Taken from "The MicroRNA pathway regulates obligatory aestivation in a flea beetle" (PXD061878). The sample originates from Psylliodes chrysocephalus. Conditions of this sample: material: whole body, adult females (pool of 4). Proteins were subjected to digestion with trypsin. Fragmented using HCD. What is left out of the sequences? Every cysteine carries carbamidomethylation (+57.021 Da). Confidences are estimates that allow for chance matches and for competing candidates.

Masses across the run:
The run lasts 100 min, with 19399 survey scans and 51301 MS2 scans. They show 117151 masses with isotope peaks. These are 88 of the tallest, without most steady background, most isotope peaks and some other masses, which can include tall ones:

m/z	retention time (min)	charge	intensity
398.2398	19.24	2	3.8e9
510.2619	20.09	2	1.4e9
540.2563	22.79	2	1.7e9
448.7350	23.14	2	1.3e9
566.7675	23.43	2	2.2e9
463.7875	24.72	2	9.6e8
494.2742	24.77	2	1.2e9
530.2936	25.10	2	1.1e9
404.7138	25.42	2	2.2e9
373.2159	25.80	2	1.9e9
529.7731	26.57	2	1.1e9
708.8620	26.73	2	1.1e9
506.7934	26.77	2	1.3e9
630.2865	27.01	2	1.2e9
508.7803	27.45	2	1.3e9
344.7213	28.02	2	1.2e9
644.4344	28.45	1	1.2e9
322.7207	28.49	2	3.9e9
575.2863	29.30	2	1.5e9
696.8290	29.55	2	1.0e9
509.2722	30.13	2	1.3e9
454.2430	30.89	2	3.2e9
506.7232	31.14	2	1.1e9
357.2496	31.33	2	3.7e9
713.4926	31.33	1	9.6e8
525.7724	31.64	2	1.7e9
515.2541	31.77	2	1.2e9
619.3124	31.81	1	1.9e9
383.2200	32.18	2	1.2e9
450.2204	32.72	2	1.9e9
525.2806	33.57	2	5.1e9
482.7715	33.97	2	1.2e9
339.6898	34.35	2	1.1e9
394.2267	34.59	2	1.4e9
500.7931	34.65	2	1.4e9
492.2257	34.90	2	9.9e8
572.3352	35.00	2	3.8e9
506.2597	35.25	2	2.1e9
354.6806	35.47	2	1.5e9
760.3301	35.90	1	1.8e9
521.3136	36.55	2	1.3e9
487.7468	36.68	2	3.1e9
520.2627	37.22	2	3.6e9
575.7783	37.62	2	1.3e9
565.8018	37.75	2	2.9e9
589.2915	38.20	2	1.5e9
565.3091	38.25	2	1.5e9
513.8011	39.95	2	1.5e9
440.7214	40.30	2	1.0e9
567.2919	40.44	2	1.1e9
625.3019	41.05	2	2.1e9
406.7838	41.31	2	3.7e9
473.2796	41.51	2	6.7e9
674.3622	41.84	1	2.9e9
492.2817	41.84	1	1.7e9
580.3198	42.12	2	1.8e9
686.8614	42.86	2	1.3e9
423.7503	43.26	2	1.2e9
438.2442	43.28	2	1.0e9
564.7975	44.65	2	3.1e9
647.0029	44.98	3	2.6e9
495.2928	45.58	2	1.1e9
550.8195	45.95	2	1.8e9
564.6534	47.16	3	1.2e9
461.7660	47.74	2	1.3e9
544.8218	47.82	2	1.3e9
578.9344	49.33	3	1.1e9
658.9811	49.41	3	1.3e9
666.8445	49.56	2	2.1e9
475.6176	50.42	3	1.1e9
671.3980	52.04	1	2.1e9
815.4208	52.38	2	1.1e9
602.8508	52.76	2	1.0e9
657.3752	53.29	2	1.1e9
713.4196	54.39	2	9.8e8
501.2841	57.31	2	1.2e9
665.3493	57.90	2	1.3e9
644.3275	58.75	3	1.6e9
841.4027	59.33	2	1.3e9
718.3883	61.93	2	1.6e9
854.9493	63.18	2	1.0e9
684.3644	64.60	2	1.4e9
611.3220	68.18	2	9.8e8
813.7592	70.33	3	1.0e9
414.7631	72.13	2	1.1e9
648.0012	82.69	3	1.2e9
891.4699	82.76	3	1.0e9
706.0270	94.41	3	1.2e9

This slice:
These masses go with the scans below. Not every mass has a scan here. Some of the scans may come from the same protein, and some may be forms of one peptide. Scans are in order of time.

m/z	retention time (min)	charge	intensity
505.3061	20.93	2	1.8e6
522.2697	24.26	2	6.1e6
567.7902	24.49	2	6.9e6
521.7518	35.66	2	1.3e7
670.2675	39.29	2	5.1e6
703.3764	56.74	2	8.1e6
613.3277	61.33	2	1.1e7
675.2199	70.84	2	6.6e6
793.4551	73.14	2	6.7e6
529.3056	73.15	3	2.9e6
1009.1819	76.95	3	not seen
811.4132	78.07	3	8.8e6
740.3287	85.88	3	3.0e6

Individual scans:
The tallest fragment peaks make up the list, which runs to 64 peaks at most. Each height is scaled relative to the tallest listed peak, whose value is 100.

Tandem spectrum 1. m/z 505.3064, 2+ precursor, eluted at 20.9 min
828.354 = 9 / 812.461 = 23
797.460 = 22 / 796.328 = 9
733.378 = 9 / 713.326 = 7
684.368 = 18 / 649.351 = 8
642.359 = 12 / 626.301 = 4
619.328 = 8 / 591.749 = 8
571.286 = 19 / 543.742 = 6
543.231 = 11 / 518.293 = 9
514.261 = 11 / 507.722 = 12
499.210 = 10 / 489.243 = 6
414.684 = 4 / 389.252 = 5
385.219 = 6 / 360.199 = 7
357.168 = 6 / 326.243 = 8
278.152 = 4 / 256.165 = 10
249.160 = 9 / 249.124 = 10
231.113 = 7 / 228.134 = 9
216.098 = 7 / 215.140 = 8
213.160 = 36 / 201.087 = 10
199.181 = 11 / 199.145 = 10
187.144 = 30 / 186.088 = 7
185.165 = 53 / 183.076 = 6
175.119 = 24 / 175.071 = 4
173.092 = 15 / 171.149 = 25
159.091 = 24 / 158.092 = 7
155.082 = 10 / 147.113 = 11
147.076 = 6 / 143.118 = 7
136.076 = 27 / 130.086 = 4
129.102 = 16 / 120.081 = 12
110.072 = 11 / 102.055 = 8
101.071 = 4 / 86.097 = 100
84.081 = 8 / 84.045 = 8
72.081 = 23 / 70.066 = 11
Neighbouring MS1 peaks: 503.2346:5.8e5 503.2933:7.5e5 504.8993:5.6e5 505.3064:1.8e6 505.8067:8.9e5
Matched peaks:
147.113: y1
385.219: y3
571.286: y5
684.368: y6
213.160: b2
326.243: b3
129.102: y1-H2O
130.086: y1-NH3
185.165: a2
72.081: immonium V
84.081: immonium K-NH3
86.097: immonium L/I
110.072: immonium H
What it could be:
1. LVIIADHTK (confidence 0.75)
2. none of these (confidence 0.25)
From: ribose-5-phosphate isomerase (PSYICH_LOCUS6646, A0A9P0CUW0), if the peptide is right

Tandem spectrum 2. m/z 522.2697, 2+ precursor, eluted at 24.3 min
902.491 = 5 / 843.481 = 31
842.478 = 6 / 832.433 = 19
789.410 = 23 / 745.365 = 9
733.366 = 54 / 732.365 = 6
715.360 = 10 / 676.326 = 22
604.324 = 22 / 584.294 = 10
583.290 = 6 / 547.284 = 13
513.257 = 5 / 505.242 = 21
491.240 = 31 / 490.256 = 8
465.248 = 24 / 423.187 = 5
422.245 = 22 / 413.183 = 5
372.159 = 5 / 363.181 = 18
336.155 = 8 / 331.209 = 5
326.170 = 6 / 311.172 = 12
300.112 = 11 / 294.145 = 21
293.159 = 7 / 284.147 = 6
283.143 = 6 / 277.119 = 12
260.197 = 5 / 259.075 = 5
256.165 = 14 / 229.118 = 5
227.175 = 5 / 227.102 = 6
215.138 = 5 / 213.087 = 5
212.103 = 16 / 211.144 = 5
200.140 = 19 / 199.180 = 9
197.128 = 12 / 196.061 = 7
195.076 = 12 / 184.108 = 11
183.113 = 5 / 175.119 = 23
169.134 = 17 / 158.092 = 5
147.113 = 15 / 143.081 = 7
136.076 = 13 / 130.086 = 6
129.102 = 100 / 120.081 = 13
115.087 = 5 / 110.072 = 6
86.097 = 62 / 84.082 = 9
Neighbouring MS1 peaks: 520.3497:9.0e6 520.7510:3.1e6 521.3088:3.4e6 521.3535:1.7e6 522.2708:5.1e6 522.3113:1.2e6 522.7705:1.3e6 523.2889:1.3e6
Matched peaks:
175.119: y1
363.181: y3
491.240: y4
604.324: y5
733.366: y6
832.433: y7
465.248: y8²⁺
212.103: b2
311.172: b3
158.092: y1-NH3
715.360: y6-H2O
195.076: b2-NH3
293.159: b3-H2O
294.145: b3-NH3
423.187: b4-NH3
184.108: a2
326.170: internal-PVE
86.097: immonium L/I
What it could be:
1. NPVEIQGMR (confidence 0.99)
From: Uncharacterized protein (PSYICH_LOCUS5437, A0A9P0GCH6)

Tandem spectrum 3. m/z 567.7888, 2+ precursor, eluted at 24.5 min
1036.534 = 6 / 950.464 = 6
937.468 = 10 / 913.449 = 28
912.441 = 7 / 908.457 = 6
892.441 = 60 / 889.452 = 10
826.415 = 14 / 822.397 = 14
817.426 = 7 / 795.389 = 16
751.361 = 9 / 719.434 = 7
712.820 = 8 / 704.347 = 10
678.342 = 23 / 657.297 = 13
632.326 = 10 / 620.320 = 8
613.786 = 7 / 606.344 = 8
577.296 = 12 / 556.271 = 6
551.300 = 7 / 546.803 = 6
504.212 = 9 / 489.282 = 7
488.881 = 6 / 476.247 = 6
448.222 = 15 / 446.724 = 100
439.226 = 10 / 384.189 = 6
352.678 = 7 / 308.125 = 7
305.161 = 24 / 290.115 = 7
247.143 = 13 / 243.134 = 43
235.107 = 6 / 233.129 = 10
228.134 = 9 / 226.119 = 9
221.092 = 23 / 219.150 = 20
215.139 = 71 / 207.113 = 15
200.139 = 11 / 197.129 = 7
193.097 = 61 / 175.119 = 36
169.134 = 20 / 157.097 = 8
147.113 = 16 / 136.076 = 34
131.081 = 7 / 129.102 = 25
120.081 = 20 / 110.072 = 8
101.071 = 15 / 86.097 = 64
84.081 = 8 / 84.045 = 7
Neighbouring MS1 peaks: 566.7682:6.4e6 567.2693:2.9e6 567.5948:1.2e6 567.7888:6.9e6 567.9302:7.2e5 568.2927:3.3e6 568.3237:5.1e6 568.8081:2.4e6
Matched peaks:
147.113: y1
632.326: y5
795.389: y6
892.441: y7
446.724: y7²⁺
243.134: b2
129.102: y1-H2O
215.139: a2
504.212: internal-PYEN
84.045: immonium E-H2O
84.081: immonium K-NH3
86.097: immonium L/I
136.076: immonium Y
What it could be:
1. IEPYENIEK (confidence 0.65)
2. none of these (confidence 0.35)
From: Uncharacterized protein (PSYICH_LOCUS5437, A0A9P0GCH6), if the peptide is right
Probable co-eluting peptide: GYSFTTTAER (2+, m/z 566.77): y1 175.119, b2 221.092, b3 308.125, y4 476.247, y5 577.296, y6 678.342, y8 912.441

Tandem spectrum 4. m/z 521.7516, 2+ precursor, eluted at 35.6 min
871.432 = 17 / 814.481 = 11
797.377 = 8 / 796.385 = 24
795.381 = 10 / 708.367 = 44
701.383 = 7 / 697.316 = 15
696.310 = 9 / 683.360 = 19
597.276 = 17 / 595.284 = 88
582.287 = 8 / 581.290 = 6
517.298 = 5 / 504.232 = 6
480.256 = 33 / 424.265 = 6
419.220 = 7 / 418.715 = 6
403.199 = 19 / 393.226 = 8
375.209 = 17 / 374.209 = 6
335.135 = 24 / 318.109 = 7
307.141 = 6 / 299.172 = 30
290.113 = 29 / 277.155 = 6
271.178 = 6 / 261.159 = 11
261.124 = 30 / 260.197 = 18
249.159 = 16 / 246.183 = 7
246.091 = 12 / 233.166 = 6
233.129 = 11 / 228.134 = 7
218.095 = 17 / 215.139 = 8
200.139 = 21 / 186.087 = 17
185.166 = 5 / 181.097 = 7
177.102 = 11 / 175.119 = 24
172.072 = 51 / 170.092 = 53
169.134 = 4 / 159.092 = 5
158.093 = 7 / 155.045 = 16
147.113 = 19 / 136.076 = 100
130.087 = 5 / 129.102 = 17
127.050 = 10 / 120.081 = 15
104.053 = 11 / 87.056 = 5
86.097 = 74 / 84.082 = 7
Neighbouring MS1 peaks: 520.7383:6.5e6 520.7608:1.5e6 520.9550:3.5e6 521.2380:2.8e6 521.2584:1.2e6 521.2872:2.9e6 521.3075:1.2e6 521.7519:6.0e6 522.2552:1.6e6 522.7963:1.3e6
Matched peaks:
175.119: y1
393.226: y3
480.256: y4
595.284: y5
708.367: y6
871.432: y7
172.072: b2
335.135: b3
158.093: y1-NH3
155.045: b2-NH3
318.109: b3-NH3
307.141: a3
249.159: internal-YL-CO
277.155: internal-YL
86.097: immonium L/I
87.056: immonium N
120.081: immonium F
136.076: immonium Y
What it could be:
1. GNYLDSFAR (confidence 0.99)
From: Uncharacterized protein (PSYICH_LOCUS5437, A0A9P0GCH6)

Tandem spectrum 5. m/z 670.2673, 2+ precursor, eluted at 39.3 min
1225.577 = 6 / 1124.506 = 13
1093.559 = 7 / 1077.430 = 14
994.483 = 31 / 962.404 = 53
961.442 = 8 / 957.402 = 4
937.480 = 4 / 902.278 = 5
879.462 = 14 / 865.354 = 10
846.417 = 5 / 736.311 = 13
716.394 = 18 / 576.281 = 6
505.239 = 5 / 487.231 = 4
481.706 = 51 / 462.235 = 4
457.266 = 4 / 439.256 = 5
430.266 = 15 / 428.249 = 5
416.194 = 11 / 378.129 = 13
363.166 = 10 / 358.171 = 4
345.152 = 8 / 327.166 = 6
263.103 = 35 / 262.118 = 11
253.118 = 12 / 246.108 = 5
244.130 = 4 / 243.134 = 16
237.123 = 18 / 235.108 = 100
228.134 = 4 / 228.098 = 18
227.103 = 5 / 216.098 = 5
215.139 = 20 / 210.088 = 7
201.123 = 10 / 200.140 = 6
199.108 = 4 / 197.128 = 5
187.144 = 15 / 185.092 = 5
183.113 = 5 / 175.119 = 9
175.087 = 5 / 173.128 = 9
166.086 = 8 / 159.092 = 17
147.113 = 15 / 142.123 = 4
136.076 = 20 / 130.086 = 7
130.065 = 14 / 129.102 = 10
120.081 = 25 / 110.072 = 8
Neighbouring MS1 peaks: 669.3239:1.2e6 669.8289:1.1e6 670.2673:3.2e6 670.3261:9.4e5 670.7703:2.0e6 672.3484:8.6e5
Matched peaks:
147.113: y1
462.235: y3
576.281: y4
736.311: y5
865.354: y6
962.404: y7
481.706: y7²⁺
1077.430: y8
263.103: b2
378.129: b3
129.102: y1-H2O
130.086: y1-NH3
235.108: a2
199.108: internal-PE-CO
227.103: internal-PE
120.081: immonium F
159.092: immonium W
What it could be:
1. DFDPECNWEK (confidence 0.99)
From: ribose-5-phosphate isomerase (PSYICH_LOCUS6646, A0A9P0CUW0)

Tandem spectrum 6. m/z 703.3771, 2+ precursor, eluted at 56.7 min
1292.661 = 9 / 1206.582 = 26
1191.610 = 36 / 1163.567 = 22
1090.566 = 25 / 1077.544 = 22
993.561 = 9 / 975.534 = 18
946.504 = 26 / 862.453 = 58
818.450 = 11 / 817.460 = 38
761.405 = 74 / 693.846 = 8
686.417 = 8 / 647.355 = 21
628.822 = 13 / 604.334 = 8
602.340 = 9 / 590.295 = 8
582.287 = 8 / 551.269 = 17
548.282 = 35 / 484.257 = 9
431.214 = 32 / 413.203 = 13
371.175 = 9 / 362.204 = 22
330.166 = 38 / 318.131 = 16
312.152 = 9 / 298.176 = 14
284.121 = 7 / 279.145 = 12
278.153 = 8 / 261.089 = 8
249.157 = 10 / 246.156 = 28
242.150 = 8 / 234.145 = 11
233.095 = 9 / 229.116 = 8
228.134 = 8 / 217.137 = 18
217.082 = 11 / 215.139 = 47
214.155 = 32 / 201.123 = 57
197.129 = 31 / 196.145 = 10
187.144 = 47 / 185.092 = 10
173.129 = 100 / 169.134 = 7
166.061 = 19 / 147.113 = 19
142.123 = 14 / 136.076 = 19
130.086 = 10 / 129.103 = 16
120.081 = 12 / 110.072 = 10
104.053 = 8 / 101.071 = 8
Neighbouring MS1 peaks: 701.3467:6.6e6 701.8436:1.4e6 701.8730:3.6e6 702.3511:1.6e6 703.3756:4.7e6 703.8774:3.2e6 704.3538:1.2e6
Matched peaks:
147.113: y1
278.153: y2
551.269: y4
761.405: y6
862.453: y7
975.534: y8
1090.566: y9
1191.610: y10
1292.661: y11
215.139: b2
431.214: b4
129.103: y1-H2O
130.086: y1-NH3
197.129: b2-H2O
298.176: b3-H2O
413.203: b4-H2O
187.144: a2
318.131: internal-TTD
371.175: internal-PIC
484.257: internal-PICL
104.053: immonium M
What it could be:
1. ITTDITPICLMK (confidence 0.99)
From: Uncharacterized protein (PSYICH_LOCUS5437, A0A9P0GCH6)
Probable co-eluting peptide: SIEMEGLVWGASK (2+, m/z 703.85): b2 201.123, y2 234.145, b3 330.166, y4 362.204, y5 548.282, y6 647.355, y8 817.460, y9 946.504, y10 1077.544, y11 1206.582

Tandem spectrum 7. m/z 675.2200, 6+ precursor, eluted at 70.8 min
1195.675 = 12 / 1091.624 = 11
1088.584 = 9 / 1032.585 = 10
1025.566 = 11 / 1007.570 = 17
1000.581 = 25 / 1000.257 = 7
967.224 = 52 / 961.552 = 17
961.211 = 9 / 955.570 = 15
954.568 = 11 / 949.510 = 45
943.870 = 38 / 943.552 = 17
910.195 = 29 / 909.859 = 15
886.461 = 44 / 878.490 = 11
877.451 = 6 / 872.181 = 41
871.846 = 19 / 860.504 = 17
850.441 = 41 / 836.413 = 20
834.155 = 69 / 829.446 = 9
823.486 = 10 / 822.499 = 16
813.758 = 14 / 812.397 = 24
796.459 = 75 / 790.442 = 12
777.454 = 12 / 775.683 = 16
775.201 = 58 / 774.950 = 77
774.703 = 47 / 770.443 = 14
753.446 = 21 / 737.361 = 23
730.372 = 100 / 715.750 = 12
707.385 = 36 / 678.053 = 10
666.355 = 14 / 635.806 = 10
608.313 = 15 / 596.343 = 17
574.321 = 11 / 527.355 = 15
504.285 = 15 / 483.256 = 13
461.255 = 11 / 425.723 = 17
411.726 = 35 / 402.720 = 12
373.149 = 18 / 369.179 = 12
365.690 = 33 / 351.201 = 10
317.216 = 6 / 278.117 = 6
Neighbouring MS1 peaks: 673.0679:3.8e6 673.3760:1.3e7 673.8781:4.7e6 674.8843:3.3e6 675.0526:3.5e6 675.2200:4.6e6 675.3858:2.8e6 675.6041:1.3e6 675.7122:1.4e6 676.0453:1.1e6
Matched peaks:
317.216: y3
527.355: y5
822.499: y15²⁺
796.459: y21³⁺
834.155: y22³⁺
871.846: y23³⁺
909.859: y24³⁺
943.552: y25³⁺
967.224: y26³⁺
1000.257: y27³⁺
1032.585: y28³⁺
737.361: b7
369.179: b7²⁺
850.441: b8
425.723: b8²⁺
949.510: b9
961.211: b26³⁺
707.385: b14-H2O²⁺
483.256: internal-PVATN
596.343: internal-PVATNL
872.181: y23³⁺ M+1
910.195: y24³⁺ M+1
961.552: b26³⁺ M+1
What it could be:
1. LEATGHQLVPVATNLIDLLWTDRPARPTNPVKPLAVK at M+2 (confidence 0.85)
2. none of these (confidence 0.15)
From: Uncharacterized protein (PSYICH_LOCUS5437, A0A9P0GCH6)

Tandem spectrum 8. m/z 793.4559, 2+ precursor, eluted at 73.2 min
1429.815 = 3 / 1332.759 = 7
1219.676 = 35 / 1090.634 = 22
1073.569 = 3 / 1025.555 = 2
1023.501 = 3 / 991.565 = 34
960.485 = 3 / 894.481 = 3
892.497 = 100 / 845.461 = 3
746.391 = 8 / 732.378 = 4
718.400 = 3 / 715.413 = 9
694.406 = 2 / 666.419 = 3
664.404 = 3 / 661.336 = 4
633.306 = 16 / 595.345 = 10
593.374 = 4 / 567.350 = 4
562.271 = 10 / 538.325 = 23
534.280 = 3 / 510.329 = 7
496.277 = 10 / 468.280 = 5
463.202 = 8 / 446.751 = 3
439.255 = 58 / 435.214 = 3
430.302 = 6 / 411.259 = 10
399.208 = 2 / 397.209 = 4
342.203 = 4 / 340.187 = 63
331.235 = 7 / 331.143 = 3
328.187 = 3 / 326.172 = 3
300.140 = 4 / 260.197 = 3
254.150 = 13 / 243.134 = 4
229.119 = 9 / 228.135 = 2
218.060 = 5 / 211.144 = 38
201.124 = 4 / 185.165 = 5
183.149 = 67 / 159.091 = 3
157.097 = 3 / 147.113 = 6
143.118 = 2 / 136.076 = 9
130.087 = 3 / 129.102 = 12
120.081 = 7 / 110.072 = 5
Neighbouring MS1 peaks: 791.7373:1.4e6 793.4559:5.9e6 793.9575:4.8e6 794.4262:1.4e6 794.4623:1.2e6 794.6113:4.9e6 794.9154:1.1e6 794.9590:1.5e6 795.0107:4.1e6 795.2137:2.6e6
Matched peaks:
147.113: y1
260.197: y2
331.235: y3
430.302: y4
664.404: y6
892.497: y8
446.751: y8²⁺
991.565: y9
1090.634: y10
1219.676: y11
1332.759: y12
1429.815: y13
715.413: y13²⁺
157.097: b2
254.150: b3
496.277: b5
595.345: b6
130.087: y1-NH3
129.102: a2
468.280: a5
567.350: a6
183.149: internal-PI-CO
201.124: internal-EV-CO
211.144: internal-PI
229.119: internal-EV
243.134: internal-IE
300.140: internal-PMA
328.187: internal-EVV
340.187: internal-PIE
342.203: internal-IEV
399.208: internal-VPMA
439.255: internal-VPIE
463.202: internal-PMAY
538.325: internal-PIEVV
562.271: internal-PMAYV
633.306: internal-PMAYVA
136.076: immonium Y
What it could be:
1. GVPIEVVPMAYVAIK (confidence 0.99)
From: ribose-5-phosphate isomerase (PSYICH_LOCUS6646, A0A9P0CUW0)

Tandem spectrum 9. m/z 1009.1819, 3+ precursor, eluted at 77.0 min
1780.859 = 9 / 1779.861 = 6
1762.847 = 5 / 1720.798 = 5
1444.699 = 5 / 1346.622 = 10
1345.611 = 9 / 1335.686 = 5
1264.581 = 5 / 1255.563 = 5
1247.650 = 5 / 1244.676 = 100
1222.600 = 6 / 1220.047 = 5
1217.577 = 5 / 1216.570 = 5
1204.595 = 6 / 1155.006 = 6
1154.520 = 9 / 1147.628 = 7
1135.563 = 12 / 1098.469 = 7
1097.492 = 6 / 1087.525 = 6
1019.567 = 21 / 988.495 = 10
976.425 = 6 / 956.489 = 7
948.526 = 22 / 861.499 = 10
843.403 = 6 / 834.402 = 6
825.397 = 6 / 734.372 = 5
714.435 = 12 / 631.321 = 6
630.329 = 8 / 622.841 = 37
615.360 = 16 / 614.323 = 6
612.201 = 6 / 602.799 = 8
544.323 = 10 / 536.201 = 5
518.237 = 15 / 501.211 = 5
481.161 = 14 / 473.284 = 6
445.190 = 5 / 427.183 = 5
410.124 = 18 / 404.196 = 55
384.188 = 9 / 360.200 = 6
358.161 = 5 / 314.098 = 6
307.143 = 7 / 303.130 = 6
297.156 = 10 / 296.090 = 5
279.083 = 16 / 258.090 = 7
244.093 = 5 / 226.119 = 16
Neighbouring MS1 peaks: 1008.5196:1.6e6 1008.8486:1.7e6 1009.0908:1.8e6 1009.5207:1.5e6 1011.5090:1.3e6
Matched peaks:
360.200: y3
473.284: y4
544.323: y5
615.360: y6
714.435: y7
861.499: y8
948.526: y9
1019.567: y10
1147.628: y11
1244.676: y12
622.841: y12²⁺
303.130: b3
988.495: b9
1135.563: b10
1222.600: b11
1335.686: b12
1779.861: b16
384.188: b4-H2O
614.323: b6-NH3
1204.595: b11-H2O
602.799: b11-H2O²⁺
1762.847: b16-NH3
226.119: internal-PQ
297.156: internal-PQA
358.161: internal-DEL
630.329: internal-PQASFV
1780.859: b16 M+1
What it could be:
1. SNTVTKDELFSLEDSLPQASFVAALNAR at M+2 (confidence 0.99)
From: Fascin-like domain-containing protein (PSYICH_LOCUS8460, A0A9P0CY89)

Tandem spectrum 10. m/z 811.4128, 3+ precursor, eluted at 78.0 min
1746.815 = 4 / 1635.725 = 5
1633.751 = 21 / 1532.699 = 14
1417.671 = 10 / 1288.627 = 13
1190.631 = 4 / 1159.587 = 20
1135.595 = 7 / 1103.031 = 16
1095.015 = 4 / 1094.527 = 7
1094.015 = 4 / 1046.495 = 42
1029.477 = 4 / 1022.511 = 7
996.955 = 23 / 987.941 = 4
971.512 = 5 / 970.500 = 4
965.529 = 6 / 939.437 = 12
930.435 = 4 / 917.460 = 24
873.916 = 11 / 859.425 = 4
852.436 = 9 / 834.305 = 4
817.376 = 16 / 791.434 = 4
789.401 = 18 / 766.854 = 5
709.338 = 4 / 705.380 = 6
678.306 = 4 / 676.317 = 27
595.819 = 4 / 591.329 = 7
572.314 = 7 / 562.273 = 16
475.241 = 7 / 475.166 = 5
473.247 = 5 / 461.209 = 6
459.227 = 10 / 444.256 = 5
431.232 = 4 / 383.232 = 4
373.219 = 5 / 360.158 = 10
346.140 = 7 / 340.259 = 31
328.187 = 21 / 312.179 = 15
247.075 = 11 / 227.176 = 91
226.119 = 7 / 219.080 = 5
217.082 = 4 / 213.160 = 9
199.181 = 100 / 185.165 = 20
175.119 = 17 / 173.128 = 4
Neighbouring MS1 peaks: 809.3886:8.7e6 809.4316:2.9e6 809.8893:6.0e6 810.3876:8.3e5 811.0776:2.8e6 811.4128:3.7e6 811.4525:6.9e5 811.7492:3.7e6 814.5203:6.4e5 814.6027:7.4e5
Matched peaks:
175.119: y1
312.179: y2
475.241: y3
562.273: y4
676.317: y5
789.401: y6
917.460: y7
1046.495: y8
1159.587: y9
1288.627: y10
1417.671: y11
709.338: y11²⁺
1532.699: y12
766.854: y12²⁺
1633.751: y13
817.376: y13²⁺
873.916: y14²⁺
939.437: y15²⁺
996.955: y16²⁺
1103.031: y18²⁺
227.176: b2
340.259: b3
1029.477: y8-NH3
930.435: y15-H2O²⁺
987.941: y16-H2O²⁺
1094.015: y18-H2O²⁺
199.181: a2
185.165: internal-LV-CO
213.160: internal-LV
217.082: internal-TD
219.080: internal-DM-CO
247.075: internal-DM
328.187: internal-LVD
360.158: internal-DML
459.227: internal-LVDM
461.209: internal-DMLT
475.166: internal-TDEE
What it could be:
1. LILVDMLTDEELEQLNSYHR at M+1 (confidence 0.99)
From: Uncharacterized protein (PSYICH_LOCUS5437, A0A9P0GCH6)

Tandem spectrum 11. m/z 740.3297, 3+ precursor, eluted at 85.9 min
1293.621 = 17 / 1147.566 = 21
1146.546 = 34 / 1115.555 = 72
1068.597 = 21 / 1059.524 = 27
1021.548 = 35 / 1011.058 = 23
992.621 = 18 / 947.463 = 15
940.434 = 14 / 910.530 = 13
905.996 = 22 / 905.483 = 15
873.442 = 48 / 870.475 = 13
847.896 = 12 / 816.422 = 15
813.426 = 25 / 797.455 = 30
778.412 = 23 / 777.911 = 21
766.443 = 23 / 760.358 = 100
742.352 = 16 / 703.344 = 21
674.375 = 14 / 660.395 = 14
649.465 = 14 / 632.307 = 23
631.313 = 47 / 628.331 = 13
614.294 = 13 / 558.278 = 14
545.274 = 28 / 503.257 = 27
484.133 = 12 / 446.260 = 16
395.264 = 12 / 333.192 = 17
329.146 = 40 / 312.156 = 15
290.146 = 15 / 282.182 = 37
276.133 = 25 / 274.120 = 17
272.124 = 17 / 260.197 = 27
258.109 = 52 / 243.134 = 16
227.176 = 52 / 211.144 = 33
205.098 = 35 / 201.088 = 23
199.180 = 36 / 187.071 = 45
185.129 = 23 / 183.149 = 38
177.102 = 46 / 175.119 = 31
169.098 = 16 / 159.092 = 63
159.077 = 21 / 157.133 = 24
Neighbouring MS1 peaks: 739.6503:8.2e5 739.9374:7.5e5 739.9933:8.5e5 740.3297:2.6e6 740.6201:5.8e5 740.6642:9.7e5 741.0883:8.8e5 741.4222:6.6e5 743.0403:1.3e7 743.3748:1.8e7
Matched peaks:
175.119: y1
290.146: y2
503.257: y4
631.313: y5
760.358: y6
873.442: y7
1059.524: y8
1146.546: y9
1293.621: y10
187.071: b2
258.109: b3
329.146: b4
614.294: y5-NH3
742.352: y6-H2O
159.077: a2
484.133: internal-CCY
159.092: immonium W
What it could be:
1. DAAALCCYFSWLEQNVDR at M+1 (confidence 0.99)
From: Uncharacterized protein (PSYICH_LOCUS5437, A0A9P0GCH6)

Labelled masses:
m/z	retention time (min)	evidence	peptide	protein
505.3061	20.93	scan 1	LVIIADHTK (uncertain)	ribose-5-phosphate isomerase (A0A9P0CUW0), if the peptide is right
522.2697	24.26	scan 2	NPVEIQGMR	Uncharacterized protein (A0A9P0GCH6)
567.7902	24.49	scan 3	IEPYENIEK (uncertain)	Uncharacterized protein (A0A9P0GCH6), if the peptide is right
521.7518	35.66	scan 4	GNYLDSFAR	Uncharacterized protein (A0A9P0GCH6)
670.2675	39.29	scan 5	DFDPECNWEK	ribose-5-phosphate isomerase (A0A9P0CUW0)
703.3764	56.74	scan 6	ITTDITPICLMK	Uncharacterized protein (A0A9P0GCH6)
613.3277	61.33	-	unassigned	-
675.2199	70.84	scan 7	LEATGHQLVPVATNLIDLLWTDRPARPTNPVKPLAVK at M+2	Uncharacterized protein (A0A9P0GCH6)
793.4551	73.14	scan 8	GVPIEVVPMAYVAIK	ribose-5-phosphate isomerase (A0A9P0CUW0)
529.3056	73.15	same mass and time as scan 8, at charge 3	GVPIEVVPMAYVAIK	ribose-5-phosphate isomerase (A0A9P0CUW0)
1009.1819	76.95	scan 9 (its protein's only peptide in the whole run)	SNTVTKDELFSLEDSLPQASFVAALNAR at M+2	Fascin-like domain-containing protein (A0A9P0CY89) (rests on one peptide)
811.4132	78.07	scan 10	LILVDMLTDEELEQLNSYHR at M+1	Uncharacterized protein (A0A9P0GCH6)
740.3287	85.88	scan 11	DAAALCCYFSWLEQNVDR at M+1	Uncharacterized protein (A0A9P0GCH6)

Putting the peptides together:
- Scans 2, 4, 6, 7, 10 and 11: 6 peptides of Uncharacterized protein (PSYICH_LOCUS5437, A0A9P0GCH6). These scans cover residues 169-205, 334-345, 349-357, 363-380, 491-499 and 598-617 of its 648 residues. Scan 3 may belong here too.
- Scans 5 and 8: 2 peptides of ribose-5-phosphate isomerase (PSYICH_LOCUS6646, A0A9P0CUW0). These scans cover residues 157-171 and 207-216 of its 266 residues. Scan 1 may belong here too.